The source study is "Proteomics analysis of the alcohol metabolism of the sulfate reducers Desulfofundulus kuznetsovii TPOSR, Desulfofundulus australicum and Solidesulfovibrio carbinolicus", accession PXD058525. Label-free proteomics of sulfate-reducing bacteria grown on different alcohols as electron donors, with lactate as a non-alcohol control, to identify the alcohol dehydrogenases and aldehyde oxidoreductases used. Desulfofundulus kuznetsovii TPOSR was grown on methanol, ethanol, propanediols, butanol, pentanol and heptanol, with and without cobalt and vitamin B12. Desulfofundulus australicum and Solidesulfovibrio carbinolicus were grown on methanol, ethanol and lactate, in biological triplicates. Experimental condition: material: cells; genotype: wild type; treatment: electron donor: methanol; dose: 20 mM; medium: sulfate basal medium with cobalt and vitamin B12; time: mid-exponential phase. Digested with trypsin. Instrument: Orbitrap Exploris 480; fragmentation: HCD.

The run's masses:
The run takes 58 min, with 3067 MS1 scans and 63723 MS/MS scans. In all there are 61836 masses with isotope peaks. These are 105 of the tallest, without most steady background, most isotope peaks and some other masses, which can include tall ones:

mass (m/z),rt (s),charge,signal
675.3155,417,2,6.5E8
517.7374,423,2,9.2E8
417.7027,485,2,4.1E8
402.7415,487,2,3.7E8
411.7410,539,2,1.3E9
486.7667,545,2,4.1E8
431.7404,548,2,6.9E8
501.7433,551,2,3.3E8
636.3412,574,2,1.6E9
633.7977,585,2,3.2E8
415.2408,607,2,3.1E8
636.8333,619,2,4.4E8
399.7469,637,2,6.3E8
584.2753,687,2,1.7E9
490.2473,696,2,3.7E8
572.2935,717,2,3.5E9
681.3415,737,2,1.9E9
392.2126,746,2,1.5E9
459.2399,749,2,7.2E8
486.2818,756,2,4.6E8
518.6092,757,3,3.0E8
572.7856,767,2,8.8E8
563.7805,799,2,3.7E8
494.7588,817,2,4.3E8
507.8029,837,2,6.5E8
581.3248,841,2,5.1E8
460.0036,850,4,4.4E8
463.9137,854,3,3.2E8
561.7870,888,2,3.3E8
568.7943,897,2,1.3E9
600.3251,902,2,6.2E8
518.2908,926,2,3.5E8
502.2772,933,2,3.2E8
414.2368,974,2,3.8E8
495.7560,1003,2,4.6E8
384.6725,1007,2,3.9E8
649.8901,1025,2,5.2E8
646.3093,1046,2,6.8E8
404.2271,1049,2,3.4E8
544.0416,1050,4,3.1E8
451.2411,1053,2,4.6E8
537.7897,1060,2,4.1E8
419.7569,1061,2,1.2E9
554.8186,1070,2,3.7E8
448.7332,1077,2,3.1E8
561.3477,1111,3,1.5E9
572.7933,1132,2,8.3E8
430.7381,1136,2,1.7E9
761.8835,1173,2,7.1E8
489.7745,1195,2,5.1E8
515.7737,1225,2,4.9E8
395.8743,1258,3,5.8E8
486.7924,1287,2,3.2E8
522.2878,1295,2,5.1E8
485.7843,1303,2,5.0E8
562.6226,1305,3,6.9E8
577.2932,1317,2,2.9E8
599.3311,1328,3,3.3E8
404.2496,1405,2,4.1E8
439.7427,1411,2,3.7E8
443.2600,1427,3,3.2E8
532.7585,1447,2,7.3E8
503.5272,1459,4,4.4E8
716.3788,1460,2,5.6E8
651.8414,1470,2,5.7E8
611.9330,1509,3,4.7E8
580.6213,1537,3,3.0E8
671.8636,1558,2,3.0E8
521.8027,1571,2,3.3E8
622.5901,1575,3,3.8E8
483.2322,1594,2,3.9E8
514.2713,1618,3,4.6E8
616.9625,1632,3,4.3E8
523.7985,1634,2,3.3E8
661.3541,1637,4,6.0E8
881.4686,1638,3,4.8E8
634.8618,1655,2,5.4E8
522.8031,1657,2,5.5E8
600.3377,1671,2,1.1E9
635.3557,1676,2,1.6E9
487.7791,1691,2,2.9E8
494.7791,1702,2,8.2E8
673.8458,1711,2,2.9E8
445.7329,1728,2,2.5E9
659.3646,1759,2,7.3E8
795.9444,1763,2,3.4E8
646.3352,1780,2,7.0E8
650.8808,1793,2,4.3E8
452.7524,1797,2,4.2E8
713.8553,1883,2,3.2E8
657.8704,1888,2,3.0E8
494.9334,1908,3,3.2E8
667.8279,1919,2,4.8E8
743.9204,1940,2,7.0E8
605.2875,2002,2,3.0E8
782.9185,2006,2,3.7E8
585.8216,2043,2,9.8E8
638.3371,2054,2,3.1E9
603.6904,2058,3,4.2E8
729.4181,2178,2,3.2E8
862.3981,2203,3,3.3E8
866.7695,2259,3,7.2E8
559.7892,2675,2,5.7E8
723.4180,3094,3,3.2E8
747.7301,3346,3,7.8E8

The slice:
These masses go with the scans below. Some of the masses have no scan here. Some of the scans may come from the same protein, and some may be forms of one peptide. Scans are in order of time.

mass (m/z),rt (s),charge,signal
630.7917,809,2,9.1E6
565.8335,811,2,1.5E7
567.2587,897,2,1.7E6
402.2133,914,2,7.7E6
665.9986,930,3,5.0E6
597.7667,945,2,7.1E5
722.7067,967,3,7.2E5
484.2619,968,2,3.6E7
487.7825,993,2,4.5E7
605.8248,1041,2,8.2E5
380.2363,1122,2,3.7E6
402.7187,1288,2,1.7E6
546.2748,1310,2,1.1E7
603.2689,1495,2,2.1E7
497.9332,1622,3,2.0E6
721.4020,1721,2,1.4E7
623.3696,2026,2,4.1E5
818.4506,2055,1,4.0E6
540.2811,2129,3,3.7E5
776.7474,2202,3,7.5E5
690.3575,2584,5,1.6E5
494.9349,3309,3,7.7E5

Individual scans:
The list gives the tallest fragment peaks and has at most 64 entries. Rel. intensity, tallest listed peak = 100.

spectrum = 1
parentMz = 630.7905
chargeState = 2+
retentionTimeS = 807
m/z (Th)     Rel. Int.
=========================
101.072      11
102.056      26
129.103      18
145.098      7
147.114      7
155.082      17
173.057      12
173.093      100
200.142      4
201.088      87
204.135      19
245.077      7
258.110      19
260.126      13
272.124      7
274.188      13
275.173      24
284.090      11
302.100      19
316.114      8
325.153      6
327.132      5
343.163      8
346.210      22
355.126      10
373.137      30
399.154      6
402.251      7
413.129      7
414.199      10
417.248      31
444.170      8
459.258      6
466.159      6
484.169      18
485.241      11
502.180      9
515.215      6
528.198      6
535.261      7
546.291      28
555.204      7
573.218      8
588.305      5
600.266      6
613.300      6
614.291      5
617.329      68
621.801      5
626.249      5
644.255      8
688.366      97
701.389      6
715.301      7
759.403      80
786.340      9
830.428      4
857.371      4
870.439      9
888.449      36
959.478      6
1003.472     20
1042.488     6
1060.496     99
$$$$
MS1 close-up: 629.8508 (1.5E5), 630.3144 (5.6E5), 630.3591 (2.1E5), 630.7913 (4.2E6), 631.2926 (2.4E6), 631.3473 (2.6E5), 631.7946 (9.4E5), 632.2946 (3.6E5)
Ions assigned:
102.056: Imm-E
129.103: y(1)-H2O
147.114: y(1)
173.057: int(GD)
173.093: a(2)
201.088: b(2)
204.135: y(2)
245.077: int(DE)
258.110: b(3)
272.124: int(EAA)
275.173: y(3)
284.090: int(EGD-H2O)
302.100: int(EGD)
316.114: int(DEA)
343.163: int(EAAA)
346.210: y(4)
355.126: b(4)-H2O
373.137: b(4)
417.248: y(5)
484.169: b(5)-H2O
502.180: b(5)
546.291: y(6)
555.204: b(6)-H2O
573.218: b(6)
617.329: y(7)
626.249: b(7)-H2O
644.255: b(7)
688.366: y(8)
759.403: y(9)
870.439: y(10)-H2O
888.449: y(10)
1003.472: y(11)
1042.488: y(12)-H2O
1060.496: y(12)
Interpretation: AEGDEAAAEAAAGK
Match confidence: 99%
Other possibilities: nothing close
Source protein: DUF4019 domain-containing protein (C3Y92_18095, A0A4P6HPM7, Solidesulfovibrio carbinolicus)

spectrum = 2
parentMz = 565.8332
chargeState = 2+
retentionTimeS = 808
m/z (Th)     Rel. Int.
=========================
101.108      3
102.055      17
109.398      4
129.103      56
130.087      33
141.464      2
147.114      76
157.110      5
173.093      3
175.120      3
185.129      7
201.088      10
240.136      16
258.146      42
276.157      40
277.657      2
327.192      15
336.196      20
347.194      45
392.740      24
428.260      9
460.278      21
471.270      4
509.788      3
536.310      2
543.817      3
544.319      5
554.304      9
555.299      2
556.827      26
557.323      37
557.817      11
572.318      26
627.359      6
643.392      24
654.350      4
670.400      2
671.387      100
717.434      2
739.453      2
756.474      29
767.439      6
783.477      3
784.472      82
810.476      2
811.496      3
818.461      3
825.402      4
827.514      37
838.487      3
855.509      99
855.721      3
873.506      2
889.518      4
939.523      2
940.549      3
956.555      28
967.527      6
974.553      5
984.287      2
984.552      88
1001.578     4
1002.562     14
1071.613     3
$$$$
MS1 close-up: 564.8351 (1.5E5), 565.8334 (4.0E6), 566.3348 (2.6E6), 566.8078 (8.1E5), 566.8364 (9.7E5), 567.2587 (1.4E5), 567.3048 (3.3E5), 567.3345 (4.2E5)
Ions assigned:
101.108: Imm-K
102.055: Imm-E
129.103: y(1)-H2O
130.087: y(1)-NH3
147.114: y(1)
173.093: int(AE-CO)
185.129: int(LA)
201.088: int(AE)
258.146: y(2)-H2O
276.157: y(2)
277.657: b(6)-H2O^2
327.192: b(7)-H2O^2
336.196: b(7)^2
347.194: y(3)
392.740: b(8)^2
428.260: b(9)^2
460.278: y(4)
471.270: b(5)
544.319: a(6)
554.304: b(6)-H2O
556.827: precursor-H2O^2
557.323: precursor-NH3^2
572.318: b(6)
643.392: a(7)
671.387: b(7)
756.474: a(8)
767.439: b(8)-NH3
784.472: b(8)
818.461: y(8)
827.514: a(9)
838.487: b(9)-NH3
855.509: b(9)
956.555: a(10)
967.527: b(10)-NH3
974.553: y(10)
984.552: b(10)
Interpretation: RGVGTTVLAEK
Match confidence: 99%
Other possibilities: nothing close
Source protein: Dihydroxyacetone kinase subunit DhaK (C3Y92_15460, A0A4P6HQT4, Solidesulfovibrio carbinolicus)

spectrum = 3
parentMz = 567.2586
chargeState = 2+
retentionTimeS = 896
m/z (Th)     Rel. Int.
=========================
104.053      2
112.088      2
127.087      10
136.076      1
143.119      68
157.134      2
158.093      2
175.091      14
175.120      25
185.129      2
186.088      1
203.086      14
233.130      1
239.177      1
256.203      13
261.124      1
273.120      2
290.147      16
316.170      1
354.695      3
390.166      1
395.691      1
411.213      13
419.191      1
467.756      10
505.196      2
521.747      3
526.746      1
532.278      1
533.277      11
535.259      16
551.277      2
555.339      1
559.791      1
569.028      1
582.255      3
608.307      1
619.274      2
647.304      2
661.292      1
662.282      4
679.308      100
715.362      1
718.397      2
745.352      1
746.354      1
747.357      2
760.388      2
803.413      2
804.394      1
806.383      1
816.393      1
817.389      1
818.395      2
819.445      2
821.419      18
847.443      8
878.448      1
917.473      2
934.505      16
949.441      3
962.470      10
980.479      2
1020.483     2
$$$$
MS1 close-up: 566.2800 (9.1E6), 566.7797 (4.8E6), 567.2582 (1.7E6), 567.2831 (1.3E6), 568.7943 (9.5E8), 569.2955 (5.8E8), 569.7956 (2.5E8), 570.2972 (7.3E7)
Ions assigned: none made
Interpretation: none found

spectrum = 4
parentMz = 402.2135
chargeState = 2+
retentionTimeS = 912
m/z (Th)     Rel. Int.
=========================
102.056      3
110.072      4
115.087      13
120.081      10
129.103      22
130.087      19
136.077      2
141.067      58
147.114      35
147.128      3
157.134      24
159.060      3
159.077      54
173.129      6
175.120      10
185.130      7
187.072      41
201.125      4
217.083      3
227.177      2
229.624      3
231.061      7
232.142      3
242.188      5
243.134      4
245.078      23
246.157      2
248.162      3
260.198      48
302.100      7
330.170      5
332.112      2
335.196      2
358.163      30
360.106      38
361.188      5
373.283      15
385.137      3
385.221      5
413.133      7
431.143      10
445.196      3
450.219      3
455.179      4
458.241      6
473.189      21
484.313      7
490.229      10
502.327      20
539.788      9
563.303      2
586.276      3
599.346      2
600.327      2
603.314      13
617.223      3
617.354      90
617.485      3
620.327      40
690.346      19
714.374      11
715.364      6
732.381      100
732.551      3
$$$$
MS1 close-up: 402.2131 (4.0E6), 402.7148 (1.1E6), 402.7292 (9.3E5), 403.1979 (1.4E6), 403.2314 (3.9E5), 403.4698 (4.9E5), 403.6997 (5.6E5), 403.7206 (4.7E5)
Ions assigned:
102.056: Imm-E
129.103: y(1)-H2O
130.087: y(1)-NH3
147.114: y(1)
159.077: a(2)
187.072: b(2)
217.083: int(DE-CO)
227.177: int(IL)
231.061: int(DD)
242.188: y(2)-H2O
243.134: int(EI)
245.078: int(DE)
260.198: y(2)
302.100: b(3)
358.163: int(DEI)
360.106: int(DDE)
373.283: y(3)
413.133: b(4)-H2O
431.143: b(4)
473.189: int(DDEI)
484.313: y(4)-H2O
502.327: y(4)
599.346: y(5)-H2O
600.327: y(5)-NH3
617.354: y(5)
714.374: y(6)-H2O
732.381: y(6)
Interpretation: ADDEILK
Match confidence: 99%
Other possibilities: nothing close
Source protein: Dihydroxyacetone kinase subunit DhaK (C3Y92_15460, A0A4P6HQT4, Solidesulfovibrio carbinolicus)

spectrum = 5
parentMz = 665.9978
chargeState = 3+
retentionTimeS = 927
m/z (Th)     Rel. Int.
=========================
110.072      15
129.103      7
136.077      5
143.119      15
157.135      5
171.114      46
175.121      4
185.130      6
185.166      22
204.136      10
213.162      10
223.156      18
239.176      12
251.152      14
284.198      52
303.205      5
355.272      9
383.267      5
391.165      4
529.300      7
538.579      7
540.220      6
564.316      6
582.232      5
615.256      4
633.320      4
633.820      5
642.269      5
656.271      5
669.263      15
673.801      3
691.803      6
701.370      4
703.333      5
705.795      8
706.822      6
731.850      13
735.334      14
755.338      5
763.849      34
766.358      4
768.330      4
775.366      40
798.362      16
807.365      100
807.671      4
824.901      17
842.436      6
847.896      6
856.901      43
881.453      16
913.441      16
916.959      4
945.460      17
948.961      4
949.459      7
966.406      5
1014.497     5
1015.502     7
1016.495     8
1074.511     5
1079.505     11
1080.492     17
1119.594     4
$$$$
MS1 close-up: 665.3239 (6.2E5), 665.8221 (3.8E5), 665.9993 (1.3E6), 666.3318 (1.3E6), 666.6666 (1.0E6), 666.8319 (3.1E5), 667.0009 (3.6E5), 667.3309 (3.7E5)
Ions assigned:
110.072: Imm-H
129.103: y(1)-H2O
143.119: a(2)
157.135: int(AL-CO)
171.114: b(2)
185.130: int(AL)
185.166: int(LV-CO)
204.136: y(2)
213.162: int(LV)
284.198: b(3)
303.205: y(3)
355.272: a(4)
383.267: b(4)
564.316: y(6)
701.370: y(7)
706.822: y(14)^2
731.850: y(16)-CH4SO^2
735.334: y(15)^2
755.338: y(16)-NH3^2
763.849: y(16)^2
775.366: y(17)-CH4SO^2
798.362: y(17)-H2O^2
807.365: y(17)^2
824.901: y(18)-CH4SO^2
847.896: y(18)-H2O^2
856.901: y(18)^2
913.441: y(19)^2
916.959: y(20)-CH4SO^2
945.460: y(9)
948.961: y(20)^2
949.459: y(20)^2 M+1
1074.511: y(10)
Interpretation: VALVSGGGSGHEPM(+15.99)HGGFVGK
Match confidence: 99%
Other possibilities: nothing close
Source protein: Dihydroxyacetone kinase subunit DhaK (C3Y92_15460, A0A4P6HQT4, Solidesulfovibrio carbinolicus)

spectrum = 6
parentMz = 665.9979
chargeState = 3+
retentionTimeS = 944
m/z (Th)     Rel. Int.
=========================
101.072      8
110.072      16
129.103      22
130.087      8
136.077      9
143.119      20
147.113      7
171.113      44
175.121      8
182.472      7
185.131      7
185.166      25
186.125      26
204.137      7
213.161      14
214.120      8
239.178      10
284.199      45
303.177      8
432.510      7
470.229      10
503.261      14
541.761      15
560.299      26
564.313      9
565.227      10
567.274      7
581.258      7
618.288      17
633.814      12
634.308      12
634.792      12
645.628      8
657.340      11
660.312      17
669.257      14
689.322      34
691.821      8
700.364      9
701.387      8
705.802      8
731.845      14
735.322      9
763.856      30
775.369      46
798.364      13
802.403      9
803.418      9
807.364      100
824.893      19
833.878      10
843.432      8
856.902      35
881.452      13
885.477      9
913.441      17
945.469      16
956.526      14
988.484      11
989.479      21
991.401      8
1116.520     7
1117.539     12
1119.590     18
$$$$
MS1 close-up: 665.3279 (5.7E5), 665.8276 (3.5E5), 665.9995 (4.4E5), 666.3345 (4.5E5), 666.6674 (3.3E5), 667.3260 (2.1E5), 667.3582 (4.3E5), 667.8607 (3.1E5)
Same precursor as scan 5 and at about the same time. The peaks in common include scan 5's y(6), y(7), y(9), y(15)^2, y(16)^2, y(17)^2, y(18)^2 and y(19)^2.
Ions assigned:
110.072: Imm-H
129.103: y(1)-H2O
130.087: y(1)-NH3
143.119: a(2)
147.113: y(1)
171.113: b(2)
185.131: int(AL)
185.166: int(LV-CO)
186.125: y(2)-H2O
204.137: y(2)
213.161: int(LV)
284.199: b(3)
564.313: y(6)
634.792: y(12)^2
660.312: precursor-NH3^3
701.387: y(7)
731.845: y(16)-CH4SO^2
735.322: y(15)^2
763.856: y(16)^2
775.369: y(17)-CH4SO^2
798.364: y(17)-H2O^2
807.364: y(17)^2
856.902: y(18)^2
913.441: y(19)^2
945.469: y(9)
Interpretation: VALVSGGGSGHEPM(+15.99)HGGFVGK
Match confidence: 99%
Other possibilities: nothing close
Source protein: Dihydroxyacetone kinase subunit DhaK (C3Y92_15460, A0A4P6HQT4, Solidesulfovibrio carbinolicus)

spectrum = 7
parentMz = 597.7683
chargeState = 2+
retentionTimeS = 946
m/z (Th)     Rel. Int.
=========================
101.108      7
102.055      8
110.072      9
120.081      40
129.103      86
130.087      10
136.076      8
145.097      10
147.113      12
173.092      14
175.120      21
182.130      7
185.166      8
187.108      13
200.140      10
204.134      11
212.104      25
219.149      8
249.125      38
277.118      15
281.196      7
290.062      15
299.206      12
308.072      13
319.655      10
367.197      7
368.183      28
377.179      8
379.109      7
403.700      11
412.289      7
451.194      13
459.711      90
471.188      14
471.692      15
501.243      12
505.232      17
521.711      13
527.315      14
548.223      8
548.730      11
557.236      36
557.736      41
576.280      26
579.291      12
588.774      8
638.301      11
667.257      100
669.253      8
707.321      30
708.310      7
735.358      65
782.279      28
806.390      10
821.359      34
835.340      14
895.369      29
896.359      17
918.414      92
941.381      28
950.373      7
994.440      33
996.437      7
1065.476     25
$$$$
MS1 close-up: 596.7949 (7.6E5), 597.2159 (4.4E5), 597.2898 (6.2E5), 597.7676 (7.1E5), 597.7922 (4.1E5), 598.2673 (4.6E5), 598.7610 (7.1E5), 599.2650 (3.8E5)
Ions assigned:
102.055: Imm-E
120.081: Imm-F
175.120: y(1)
249.125: a(2)
277.118: b(2)
377.179: y(3)
451.194: y(8)-NH3^2
459.711: y(8)^2
471.188: b(4)-NH3
505.232: y(4)
576.280: y(5)
707.321: y(6)
821.359: y(7)
918.414: y(8)
Interpretation: FEPNMAQSDR
Match confidence: 99%
Other possibilities: nothing close
Source protein: Glycerol kinase (glpK, A0A4P6I2I3, Solidesulfovibrio carbinolicus)

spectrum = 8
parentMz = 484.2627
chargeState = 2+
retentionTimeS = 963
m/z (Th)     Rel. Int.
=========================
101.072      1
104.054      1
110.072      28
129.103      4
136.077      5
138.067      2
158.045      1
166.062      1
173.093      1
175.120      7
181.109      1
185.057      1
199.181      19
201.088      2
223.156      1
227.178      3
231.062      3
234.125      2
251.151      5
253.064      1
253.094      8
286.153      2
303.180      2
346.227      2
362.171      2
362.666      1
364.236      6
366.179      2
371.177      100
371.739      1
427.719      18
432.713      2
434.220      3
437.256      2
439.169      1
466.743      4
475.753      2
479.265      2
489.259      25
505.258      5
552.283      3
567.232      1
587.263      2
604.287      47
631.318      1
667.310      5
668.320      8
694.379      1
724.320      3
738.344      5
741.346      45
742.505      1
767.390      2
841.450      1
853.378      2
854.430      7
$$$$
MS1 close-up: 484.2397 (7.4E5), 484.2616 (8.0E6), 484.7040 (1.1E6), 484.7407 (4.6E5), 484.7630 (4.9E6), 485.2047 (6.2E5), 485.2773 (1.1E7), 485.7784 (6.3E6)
Ions assigned:
101.072: Imm-Q
110.072: Imm-H
175.120: y(1)
199.181: a(2)
223.156: int(LH-CO)
227.178: b(2)
251.151: int(LH)
253.094: int(HD)
286.153: y(2)-NH3
303.180: y(2)
346.227: b(3)-H2O
362.171: y(5)-H2O^2
362.666: y(5)-NH3^2
364.236: b(3)
366.179: int(LHD)
371.177: y(5)^2
427.719: y(6)^2
475.753: precursor-NH3^2
479.265: b(4)
489.259: y(3)
567.232: int(HDWQ)
587.263: y(4)-NH3
604.287: y(4)
724.320: y(5)-NH3
741.346: y(5)
854.430: y(6)
Interpretation: LLHDWQR
Match confidence: 99%
Other possibilities: nothing close
Source protein: Glycerol kinase (glpK, A0A4P6I2I3, Solidesulfovibrio carbinolicus)
Further peaks fit a co-eluting peptide: EAVYAMQR (2+), giving b(2) 201.088, y(3) 434.220, y(4) 505.258, y(5) 668.320, y(6) 767.390

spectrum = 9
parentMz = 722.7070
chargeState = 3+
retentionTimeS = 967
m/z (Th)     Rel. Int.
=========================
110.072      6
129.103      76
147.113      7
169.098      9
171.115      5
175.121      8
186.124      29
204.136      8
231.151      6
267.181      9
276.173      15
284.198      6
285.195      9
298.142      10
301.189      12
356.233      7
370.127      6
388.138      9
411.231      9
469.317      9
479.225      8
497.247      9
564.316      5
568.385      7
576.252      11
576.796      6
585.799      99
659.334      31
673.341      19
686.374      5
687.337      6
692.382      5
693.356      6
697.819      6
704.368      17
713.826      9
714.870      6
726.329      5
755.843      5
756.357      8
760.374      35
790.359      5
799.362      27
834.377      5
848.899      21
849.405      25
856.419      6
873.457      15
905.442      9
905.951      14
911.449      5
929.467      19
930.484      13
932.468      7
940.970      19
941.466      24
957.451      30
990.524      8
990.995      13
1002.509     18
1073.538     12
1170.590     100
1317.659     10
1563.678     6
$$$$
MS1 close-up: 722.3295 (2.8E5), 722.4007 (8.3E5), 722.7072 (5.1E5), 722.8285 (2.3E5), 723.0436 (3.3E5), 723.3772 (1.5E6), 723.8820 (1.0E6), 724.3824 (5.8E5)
Ions assigned:
110.072: Imm-H
129.103: y(1)-H2O
147.113: y(1)
169.098: b(2)-NH3
186.124: b(2)
204.136: y(2)
267.181: b(3)-H2O
284.198: int(VAL)
285.195: b(3)
356.233: b(4)
469.317: b(5)
564.316: y(6)
568.385: b(6)
755.843: y(16)^2
790.359: y(17)-H2O^2
799.362: y(17)^2
848.899: y(18)^2
849.405: b(19)-H2O^2
905.442: y(19)^2
905.951: y(19)^2 M+1
929.467: y(9)
940.970: y(20)^2
941.466: y(20)^2 M+1
Interpretation: GKVALVSGGGSGHEPMHGGFVGK selected as M+1
Match confidence: 90%
Other possibilities: nothing close
Source protein: Dihydroxyacetone kinase subunit DhaK (C3Y92_15460, A0A4P6HQT4, Solidesulfovibrio carbinolicus)

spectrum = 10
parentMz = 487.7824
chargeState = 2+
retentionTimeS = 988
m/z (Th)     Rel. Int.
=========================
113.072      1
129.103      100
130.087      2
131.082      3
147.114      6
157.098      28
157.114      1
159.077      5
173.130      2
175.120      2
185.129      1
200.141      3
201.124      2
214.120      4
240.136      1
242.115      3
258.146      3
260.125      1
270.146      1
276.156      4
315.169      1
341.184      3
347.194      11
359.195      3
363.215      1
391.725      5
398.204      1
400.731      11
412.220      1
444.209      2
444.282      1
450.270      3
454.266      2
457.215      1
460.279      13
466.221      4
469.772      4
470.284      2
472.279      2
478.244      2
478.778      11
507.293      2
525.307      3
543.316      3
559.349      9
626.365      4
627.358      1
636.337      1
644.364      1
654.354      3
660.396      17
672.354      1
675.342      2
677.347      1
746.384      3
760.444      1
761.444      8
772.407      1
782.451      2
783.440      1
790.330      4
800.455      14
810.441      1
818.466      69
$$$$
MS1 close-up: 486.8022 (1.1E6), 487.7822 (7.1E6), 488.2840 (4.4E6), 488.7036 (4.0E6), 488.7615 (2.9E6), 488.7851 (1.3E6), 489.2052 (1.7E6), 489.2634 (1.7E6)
Relative to scan 2, the neutral mass is about 156.10 Da lighter. Recurring here: that scan's y(1), y(2), y(3), y(4) and y(8). Moved by the same mass: that scan's b(5) to 315.169 (b(4) here).
Ions assigned:
129.103: a(2)
130.087: y(1)-NH3
131.082: int(GT-CO)
147.114: y(1)
157.098: b(2)
159.077: int(GT)
173.130: int(TV-CO)
185.129: int(LA)
201.124: int(TV)
214.120: b(3)
242.115: int(GTT-H2O)
258.146: y(2)-H2O
260.125: int(GTT)
276.156: y(2)
315.169: b(4)
347.194: y(3)
359.195: int(VGTT)
398.204: b(5)-H2O
400.731: y(8)-H2O^2
450.270: y(9)-H2O^2
460.279: y(4)
478.778: precursor-H2O^2
559.349: y(5)
660.396: y(6)
761.444: y(7)
800.455: y(8)-H2O
810.441: b(9)-H2O
818.466: y(8)
Interpretation: GVGTTVLAEK
Match confidence: 99%
Other possibilities: nothing close
Source protein: Dihydroxyacetone kinase subunit DhaK (C3Y92_15460, A0A4P6HQT4, Solidesulfovibrio carbinolicus)

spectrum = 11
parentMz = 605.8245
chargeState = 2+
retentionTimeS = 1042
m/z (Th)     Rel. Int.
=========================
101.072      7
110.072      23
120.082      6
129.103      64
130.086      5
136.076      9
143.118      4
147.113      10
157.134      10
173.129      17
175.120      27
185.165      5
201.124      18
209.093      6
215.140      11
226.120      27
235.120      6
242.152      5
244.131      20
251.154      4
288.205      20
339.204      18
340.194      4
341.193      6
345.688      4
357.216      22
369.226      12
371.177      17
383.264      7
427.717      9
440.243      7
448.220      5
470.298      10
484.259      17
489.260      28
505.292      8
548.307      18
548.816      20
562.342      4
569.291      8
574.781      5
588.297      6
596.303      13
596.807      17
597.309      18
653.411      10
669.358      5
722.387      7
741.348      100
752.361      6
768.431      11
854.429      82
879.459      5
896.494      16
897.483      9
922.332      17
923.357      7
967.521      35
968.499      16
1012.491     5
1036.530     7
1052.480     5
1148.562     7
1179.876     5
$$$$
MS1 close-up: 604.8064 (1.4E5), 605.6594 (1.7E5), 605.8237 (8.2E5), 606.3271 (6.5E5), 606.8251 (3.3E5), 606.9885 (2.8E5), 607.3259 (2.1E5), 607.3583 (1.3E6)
Compared with scan 8, this peptide measures about 243.12 Da heavier. Shared peaks include that scan's y(1), y(3), y(5), y(5)^2, y(6) and y(6)^2. Shifted by that mass: that scan's b(2) to 470.298 (b(4) here), b(4) to 722.387 (b(6) here).
Ions assigned:
101.072: Imm-Q
110.072: Imm-H
175.120: y(1)
226.120: b(2)-H2O
244.131: b(2)
251.154: int(LH)
339.204: b(3)-H2O
357.216: b(3)
371.177: y(5)^2
427.717: y(6)^2
470.298: b(4)
484.259: y(7)^2
489.260: y(3)
548.307: y(8)^2
597.309: precursor-NH3^2
722.387: b(6)
741.348: y(5)
854.429: y(6)
967.521: y(7)
1036.530: b(8)
Interpretation: DKLLHDWQR
Match confidence: 99%
Other possibilities: nothing close
Source protein: Glycerol kinase (glpK, A0A4P6I2I3, Solidesulfovibrio carbinolicus)

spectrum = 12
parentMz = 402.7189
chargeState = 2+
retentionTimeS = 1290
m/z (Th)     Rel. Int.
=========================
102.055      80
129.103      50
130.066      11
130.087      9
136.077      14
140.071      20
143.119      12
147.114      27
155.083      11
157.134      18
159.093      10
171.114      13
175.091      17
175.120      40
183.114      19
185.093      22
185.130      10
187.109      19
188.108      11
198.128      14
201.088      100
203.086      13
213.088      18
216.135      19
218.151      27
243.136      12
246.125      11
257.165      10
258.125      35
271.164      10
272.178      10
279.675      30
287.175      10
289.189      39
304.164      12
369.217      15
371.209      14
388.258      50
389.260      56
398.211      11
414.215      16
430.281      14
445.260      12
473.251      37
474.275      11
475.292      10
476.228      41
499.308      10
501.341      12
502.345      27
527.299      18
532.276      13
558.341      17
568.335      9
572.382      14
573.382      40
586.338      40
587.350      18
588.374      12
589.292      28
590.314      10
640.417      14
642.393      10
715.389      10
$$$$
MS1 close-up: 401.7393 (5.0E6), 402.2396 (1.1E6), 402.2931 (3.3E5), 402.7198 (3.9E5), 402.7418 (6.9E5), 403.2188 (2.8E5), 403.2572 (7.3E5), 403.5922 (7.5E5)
Ions assigned:
102.055: Imm-E
159.093: Imm-W
201.088: y(2)-H2O
216.135: b(2)
287.175: b(3)
445.260: a(4)
473.251: b(4)
558.341: a(5)
568.335: b(5)-H2O
586.338: b(5)
589.292: y(5)
715.389: b(6)
Interpretation: SKAWIEA
Match confidence: 50%
Other possibilities: nothing close
Source protein: Glycerol kinase (glpK, A0A4P6I2I3, Solidesulfovibrio carbinolicus), if the peptide is right

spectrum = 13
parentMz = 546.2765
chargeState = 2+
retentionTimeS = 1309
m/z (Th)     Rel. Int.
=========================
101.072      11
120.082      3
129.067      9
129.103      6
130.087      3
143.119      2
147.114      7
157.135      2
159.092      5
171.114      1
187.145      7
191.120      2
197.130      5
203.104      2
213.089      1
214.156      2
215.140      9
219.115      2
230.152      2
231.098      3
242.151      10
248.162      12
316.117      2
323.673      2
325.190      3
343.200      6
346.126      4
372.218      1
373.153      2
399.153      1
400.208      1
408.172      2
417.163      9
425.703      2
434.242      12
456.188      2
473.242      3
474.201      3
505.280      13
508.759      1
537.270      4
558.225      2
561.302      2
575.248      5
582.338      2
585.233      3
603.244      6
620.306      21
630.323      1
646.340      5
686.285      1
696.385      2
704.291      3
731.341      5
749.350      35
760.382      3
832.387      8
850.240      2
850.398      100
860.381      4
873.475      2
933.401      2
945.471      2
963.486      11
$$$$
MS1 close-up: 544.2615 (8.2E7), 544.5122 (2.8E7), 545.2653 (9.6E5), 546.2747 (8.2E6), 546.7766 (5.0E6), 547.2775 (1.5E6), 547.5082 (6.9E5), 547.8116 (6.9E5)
Ions assigned:
101.072: a(2)
129.067: b(2)
129.103: y(1)-H2O
130.087: y(1)-NH3
147.114: y(1)
159.092: Imm-W
187.145: int(IT-CO)
197.130: int(IT-H2O)
203.104: int(TE-CO)
213.089: int(TE-H2O)
214.156: a(3)
215.140: int(IT)
230.152: y(2)-H2O
231.098: int(TE)
242.151: b(3)
248.162: y(2)
316.117: int(EDA)
325.190: b(4)-H2O
343.200: b(4)
346.126: int(TED)
373.153: int(DAW)
417.163: int(TEDA)
425.703: y(7)^2
434.242: y(3)
473.242: y(8)-H2O^2
474.201: int(DAWT)
505.280: y(4)
508.759: y(9)-H2O^2
537.270: precursor-H2O^2
620.306: y(5)
731.341: y(6)-H2O
749.350: y(6)
832.387: y(7)-H2O
850.398: y(7)
945.471: y(8)-H2O
963.486: y(8)
Interpretation: GAITEDAWTK
Match confidence: 99%
Other possibilities: nothing close
Source protein: DUF4019 domain-containing protein (C3Y92_18095, A0A4P6HPM7, Solidesulfovibrio carbinolicus)

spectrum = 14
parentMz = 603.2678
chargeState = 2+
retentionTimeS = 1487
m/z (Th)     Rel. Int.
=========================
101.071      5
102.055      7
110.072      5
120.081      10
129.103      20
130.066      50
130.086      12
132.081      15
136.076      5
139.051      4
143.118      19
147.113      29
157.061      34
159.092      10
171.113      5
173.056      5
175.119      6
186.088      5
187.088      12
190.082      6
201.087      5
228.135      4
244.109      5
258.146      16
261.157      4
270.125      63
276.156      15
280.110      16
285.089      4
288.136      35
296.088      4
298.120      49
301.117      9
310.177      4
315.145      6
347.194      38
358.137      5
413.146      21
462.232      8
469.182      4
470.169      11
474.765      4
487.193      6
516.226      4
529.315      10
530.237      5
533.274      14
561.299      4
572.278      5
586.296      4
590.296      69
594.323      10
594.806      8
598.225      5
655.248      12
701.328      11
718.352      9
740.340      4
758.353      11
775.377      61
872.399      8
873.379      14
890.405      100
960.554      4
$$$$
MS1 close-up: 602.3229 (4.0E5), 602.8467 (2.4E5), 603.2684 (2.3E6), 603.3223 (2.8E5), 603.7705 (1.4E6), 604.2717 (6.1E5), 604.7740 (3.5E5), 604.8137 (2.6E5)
Ions assigned:
101.071: Imm-Q
102.055: a(1)
129.103: y(1)-H2O
130.086: y(1)-NH3
147.113: y(1)
159.092: Imm-W
173.056: int(DG)
186.088: int(GQ)
201.087: int(AE)
244.109: int(GW)
258.146: y(2)-H2O
276.156: y(2)
288.136: a(2)
298.120: b(2)-H2O
301.117: int(DGQ)
315.145: int(GWA)
347.194: y(3)
358.137: int(DGQG)
413.146: b(3)-H2O
470.169: b(4)-H2O
487.193: int(WDGQ)
530.237: y(9)-NH3^2
533.274: y(4)
590.296: y(5)
598.225: b(5)-H2O
655.248: b(6)-H2O
701.328: y(6)-NH3
718.352: y(6)
758.353: y(7)-NH3
775.377: y(7)
872.399: y(8)-H2O
873.379: y(8)-NH3
890.405: y(8)
Interpretation: EWDGQGWAEK
Match confidence: 99%
Other possibilities: nothing close
Source protein: Dihydroxyacetone kinase subunit DhaK (C3Y92_15460, A0A4P6HQT4, Solidesulfovibrio carbinolicus)

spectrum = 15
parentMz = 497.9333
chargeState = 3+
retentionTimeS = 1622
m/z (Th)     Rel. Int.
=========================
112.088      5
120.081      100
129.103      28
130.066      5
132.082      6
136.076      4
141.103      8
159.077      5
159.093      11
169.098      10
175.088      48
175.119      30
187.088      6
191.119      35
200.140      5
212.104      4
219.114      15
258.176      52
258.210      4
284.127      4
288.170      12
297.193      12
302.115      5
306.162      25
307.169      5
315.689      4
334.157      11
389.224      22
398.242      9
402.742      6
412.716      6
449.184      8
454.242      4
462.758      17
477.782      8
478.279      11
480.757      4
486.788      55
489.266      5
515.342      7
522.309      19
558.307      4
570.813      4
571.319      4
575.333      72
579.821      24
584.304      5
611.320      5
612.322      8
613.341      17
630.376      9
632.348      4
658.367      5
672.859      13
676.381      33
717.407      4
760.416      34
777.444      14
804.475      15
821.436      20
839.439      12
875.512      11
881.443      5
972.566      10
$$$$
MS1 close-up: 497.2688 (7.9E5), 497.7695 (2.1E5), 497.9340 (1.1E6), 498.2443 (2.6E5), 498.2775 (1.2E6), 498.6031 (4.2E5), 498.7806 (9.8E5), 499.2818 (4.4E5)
Ions assigned:
112.088: Imm-R-NH3
120.081: Imm-F
141.103: int(AP-CO)
159.093: Imm-W
169.098: int(AP)
175.119: y(1)
200.140: int(AK)
284.127: int(DAP)
288.170: y(5)^2
297.193: int(PAK)
302.115: int(WD)
306.162: a(2)
334.157: b(2)
398.242: int(PAKT)
402.742: y(7)^2
449.184: b(3)
477.782: y(9)-H2O^2
478.279: y(4)
486.788: y(9)^2
522.309: y(10)^2
558.307: y(5)-NH3
570.813: y(11)-H2O^2
571.319: y(11)-H2O^2 M+1
575.333: y(5)
579.821: y(11)^2
658.367: y(6)-H2O
672.859: y(12)^2
676.381: y(6)
804.475: y(7)
875.512: y(8)
972.566: y(9)
Interpretation: FWDAPAKTPGFVR
Match confidence: 99%
Other possibilities: nothing close
Source protein: Dihydroxyacetone kinase subunit DhaK (C3Y92_15460, A0A4P6HQT4, Solidesulfovibrio carbinolicus)

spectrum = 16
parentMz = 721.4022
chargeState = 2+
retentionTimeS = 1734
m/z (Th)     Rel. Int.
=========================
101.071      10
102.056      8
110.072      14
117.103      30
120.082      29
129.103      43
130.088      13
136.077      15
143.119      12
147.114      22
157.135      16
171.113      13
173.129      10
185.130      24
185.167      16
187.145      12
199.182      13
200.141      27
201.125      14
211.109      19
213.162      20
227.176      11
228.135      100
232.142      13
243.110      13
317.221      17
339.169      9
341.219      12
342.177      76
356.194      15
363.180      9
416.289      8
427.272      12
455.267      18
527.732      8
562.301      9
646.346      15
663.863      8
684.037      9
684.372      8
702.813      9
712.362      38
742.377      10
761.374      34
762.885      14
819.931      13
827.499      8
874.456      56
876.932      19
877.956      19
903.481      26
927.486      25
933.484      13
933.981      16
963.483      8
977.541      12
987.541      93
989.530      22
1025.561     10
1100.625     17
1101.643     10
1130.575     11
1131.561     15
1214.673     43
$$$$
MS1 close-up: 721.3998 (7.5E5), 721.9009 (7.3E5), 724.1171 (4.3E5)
Ions assigned:
101.071: Imm-Q
129.103: y(1)-H2O
130.088: y(1)-NH3
143.119: int(VA-CO)
147.114: y(1)
171.113: int(VA)
199.182: int(IL-CO)
200.141: a(2)
211.109: b(2)-NH3
227.176: int(IL)
228.135: b(2)
243.110: int(QN)
317.221: y(3)
341.219: int(NIL)
342.177: b(3)
356.194: int(QNI)
416.289: y(4)
427.272: a(4)
455.267: b(4)
646.346: y(6)
761.374: y(7)
874.456: y(8)
987.541: y(9)
1100.625: y(10)
1214.673: y(11)
Interpretation: VQNILIDDDVAVK
Match confidence: 99%
Other possibilities: nothing close
Source protein: Dihydroxyacetone kinase subunit DhaK (C3Y92_15460, A0A4P6HQT4, Solidesulfovibrio carbinolicus)

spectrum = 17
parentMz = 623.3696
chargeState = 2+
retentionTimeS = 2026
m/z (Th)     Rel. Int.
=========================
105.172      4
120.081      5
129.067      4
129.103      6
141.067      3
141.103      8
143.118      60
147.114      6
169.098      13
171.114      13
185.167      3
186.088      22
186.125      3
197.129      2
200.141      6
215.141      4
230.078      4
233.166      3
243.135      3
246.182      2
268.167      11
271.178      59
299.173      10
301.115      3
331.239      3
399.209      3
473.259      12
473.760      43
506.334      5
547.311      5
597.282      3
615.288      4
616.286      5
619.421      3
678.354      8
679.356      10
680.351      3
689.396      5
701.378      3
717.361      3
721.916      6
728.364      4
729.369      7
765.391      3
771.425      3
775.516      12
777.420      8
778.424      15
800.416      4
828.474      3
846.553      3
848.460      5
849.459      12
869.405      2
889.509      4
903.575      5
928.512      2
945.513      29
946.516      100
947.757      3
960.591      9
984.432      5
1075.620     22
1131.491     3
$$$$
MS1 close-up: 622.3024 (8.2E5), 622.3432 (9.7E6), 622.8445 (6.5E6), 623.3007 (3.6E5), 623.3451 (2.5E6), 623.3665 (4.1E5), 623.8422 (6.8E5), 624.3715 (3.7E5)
Ions assigned:
120.081: Imm-F
129.103: y(1)-H2O
143.118: a(2)
147.114: y(1)
171.114: b(2)
230.078: int(DGG)
246.182: y(2)
301.115: int(DGGA)
506.334: y(4)
619.421: y(5)
775.516: y(7)
846.553: y(8)
903.575: y(9)
960.591: y(10)
1075.620: y(11)
Interpretation: AVDGGAGVLFIVK
Match confidence: 99%
Other possibilities: nothing close
Source protein: Dihydroxyacetone kinase subunit DhaK (C3Y92_15460, A0A4P6HQT4, Solidesulfovibrio carbinolicus)
Further peaks fit a co-eluting peptide: AGGIPAVMSELAK (2+), giving b(2) 129.067, b(3) 186.088, b(4) 299.173, y(3) 331.239, y(5) 547.311, y(6) 678.354, y(7) 777.420, y(8) 848.460, y(9) 945.513

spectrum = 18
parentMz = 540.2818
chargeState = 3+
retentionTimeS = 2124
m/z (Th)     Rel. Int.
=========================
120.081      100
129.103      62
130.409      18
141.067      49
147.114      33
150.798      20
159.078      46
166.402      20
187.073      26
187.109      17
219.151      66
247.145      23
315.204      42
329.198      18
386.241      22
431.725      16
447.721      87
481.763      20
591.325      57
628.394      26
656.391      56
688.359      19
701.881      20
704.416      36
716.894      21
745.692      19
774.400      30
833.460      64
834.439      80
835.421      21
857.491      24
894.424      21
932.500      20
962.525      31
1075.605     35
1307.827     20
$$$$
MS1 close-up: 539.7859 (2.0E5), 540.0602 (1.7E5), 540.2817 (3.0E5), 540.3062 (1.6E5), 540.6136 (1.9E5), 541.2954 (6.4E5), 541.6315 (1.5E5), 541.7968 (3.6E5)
Compared with scan 4, the neutral mass is about 815.41 Da heavier. Shared peaks include scan 4's b(2) and y(1). Shifted by that mass: scan 4's y(2) to 1075.605 (y(9) here).
Ions assigned:
120.081: Imm-F
129.103: y(1)-H2O
147.114: y(1)
159.078: a(2)
187.073: b(2)
315.204: y(3)
386.241: y(4)
481.763: y(8)^2
716.894: y(12)^2
774.400: y(13)^2
834.439: y(7)
932.500: b(8)
962.525: y(8)
1075.605: y(9)
Interpretation: ADDEILKFWDAPAK
Match confidence: 99%
Other possibilities: nothing close
Source protein: Dihydroxyacetone kinase subunit DhaK (C3Y92_15460, A0A4P6HQT4, Solidesulfovibrio carbinolicus)

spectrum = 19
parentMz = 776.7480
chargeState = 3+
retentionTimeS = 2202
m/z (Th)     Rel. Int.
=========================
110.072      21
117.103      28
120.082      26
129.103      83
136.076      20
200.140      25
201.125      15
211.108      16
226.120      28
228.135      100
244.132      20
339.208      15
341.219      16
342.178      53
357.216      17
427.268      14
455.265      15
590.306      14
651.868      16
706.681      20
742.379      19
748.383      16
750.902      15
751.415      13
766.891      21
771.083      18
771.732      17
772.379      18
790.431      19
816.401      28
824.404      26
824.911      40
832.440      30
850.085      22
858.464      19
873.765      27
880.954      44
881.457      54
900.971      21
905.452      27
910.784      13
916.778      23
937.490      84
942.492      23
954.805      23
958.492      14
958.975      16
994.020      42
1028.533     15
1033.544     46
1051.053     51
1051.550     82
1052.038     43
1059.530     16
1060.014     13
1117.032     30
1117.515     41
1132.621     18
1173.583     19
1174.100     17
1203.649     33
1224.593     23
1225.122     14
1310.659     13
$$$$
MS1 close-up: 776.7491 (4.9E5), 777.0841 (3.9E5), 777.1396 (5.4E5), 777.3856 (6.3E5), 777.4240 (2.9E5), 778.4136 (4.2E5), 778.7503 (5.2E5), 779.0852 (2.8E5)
Compared with scan 16, this peptide measures about 886.43 Da heavier. The peaks in common include scan 16's b(2), b(3) and b(4). Moved by the same mass: scan 16's y(1) to 1033.544 (y(9) here), y(3) to 1203.649 (y(11) here).
Ions assigned:
200.140: a(2)
211.108: b(2)-NH3
228.135: b(2)
341.219: int(NIL)
342.178: b(3)
427.268: a(4)
455.265: b(4)
590.306: y(5)
651.868: y(12)^2
766.891: y(14)^2
771.083: precursor-NH3^3
790.431: y(7)
824.404: y(15)^2
824.911: y(15)^2 M+1
880.954: y(16)^2
881.457: y(16)^2 M+1
905.452: y(8)
937.490: y(17)^2
994.020: y(18)^2
1033.544: y(9)
1051.053: y(19)^2
1051.550: y(19)^2 M+1
1132.621: y(10)
1203.649: y(11)
Interpretation: VQNILIDDDVAVKDSLWTAGR
Match confidence: 99%
Other possibilities: nothing close
Source protein: Dihydroxyacetone kinase subunit DhaK (C3Y92_15460, A0A4P6HQT4, Solidesulfovibrio carbinolicus)

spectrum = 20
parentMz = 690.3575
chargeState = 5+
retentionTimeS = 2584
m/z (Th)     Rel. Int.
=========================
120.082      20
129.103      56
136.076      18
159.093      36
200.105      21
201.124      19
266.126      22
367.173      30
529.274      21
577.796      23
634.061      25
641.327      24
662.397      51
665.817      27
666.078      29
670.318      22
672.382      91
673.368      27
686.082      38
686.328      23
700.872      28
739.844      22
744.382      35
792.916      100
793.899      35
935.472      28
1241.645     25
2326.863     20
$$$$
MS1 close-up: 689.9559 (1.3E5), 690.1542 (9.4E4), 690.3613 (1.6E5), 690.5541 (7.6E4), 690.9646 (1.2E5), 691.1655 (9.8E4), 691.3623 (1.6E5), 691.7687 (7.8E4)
Ions assigned: none made
Interpretation: unidentified

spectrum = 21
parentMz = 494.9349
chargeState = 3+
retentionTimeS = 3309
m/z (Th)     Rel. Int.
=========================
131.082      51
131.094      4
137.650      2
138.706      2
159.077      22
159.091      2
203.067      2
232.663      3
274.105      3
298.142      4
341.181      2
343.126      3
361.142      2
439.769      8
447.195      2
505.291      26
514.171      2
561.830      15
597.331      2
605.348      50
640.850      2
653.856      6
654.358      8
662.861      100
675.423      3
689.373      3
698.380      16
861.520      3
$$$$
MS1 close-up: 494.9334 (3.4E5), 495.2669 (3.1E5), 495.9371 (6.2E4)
Ions assigned: none made
Interpretation: not identified

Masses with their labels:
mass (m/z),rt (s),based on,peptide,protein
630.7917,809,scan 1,AEGDEAAAEAAAGK,DUF4019 domain-containing protein (A0A4P6HPM7)
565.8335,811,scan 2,RGVGTTVLAEK,Dihydroxyacetone kinase subunit DhaK (A0A4P6HQT4)
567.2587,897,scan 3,unknown,-
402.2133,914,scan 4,ADDEILK,Dihydroxyacetone kinase subunit DhaK (A0A4P6HQT4)
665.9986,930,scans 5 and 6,VALVSGGGSGHEPM(+15.99)HGGFVGK,Dihydroxyacetone kinase subunit DhaK (A0A4P6HQT4)
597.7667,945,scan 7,FEPNMAQSDR,glpK
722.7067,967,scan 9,GKVALVSGGGSGHEPMHGGFVGK selected as M+1,Dihydroxyacetone kinase subunit DhaK (A0A4P6HQT4)
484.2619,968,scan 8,LLHDWQR,glpK
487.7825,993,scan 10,GVGTTVLAEK,Dihydroxyacetone kinase subunit DhaK (A0A4P6HQT4)
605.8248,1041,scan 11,DKLLHDWQR,glpK
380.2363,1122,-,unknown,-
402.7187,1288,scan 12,SKAWIEA (uncertain),"glpK, if the peptide is right"
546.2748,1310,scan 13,GAITEDAWTK,DUF4019 domain-containing protein (A0A4P6HPM7)
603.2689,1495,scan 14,EWDGQGWAEK,Dihydroxyacetone kinase subunit DhaK (A0A4P6HQT4)
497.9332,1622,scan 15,FWDAPAKTPGFVR,Dihydroxyacetone kinase subunit DhaK (A0A4P6HQT4)
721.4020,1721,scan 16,VQNILIDDDVAVK,Dihydroxyacetone kinase subunit DhaK (A0A4P6HQT4)
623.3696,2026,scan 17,AVDGGAGVLFIVK,Dihydroxyacetone kinase subunit DhaK (A0A4P6HQT4)
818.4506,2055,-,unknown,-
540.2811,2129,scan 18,ADDEILKFWDAPAK,Dihydroxyacetone kinase subunit DhaK (A0A4P6HQT4)
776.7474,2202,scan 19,VQNILIDDDVAVKDSLWTAGR,Dihydroxyacetone kinase subunit DhaK (A0A4P6HQT4)
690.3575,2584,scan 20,unknown,-
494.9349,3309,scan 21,unknown,-

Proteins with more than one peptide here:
- Scans 1 and 13: 2 peptides of DUF4019 domain-containing protein (C3Y92_18095, A0A4P6HPM7, Solidesulfovibrio carbinolicus). These scans cover residues 23-36 and 59-68 of its 139 residues.
- Scans 2, 4, 5, 6, 9, 10, 14, 15, 16, 17, 18 and 19: 11 peptides of Dihydroxyacetone kinase subunit DhaK (C3Y92_15460, A0A4P6HQT4, Solidesulfovibrio carbinolicus). These scans cover residues 44-66, 92-104, 127-158, 254-263 and 333-352 of its 352 residues.
- Scans 7, 8 and 11: 3 peptides of Glycerol kinase (glpK, A0A4P6I2I3, Solidesulfovibrio carbinolicus). These scans cover residues 468-486 of its 497 residues. Scan 12 may belong here too.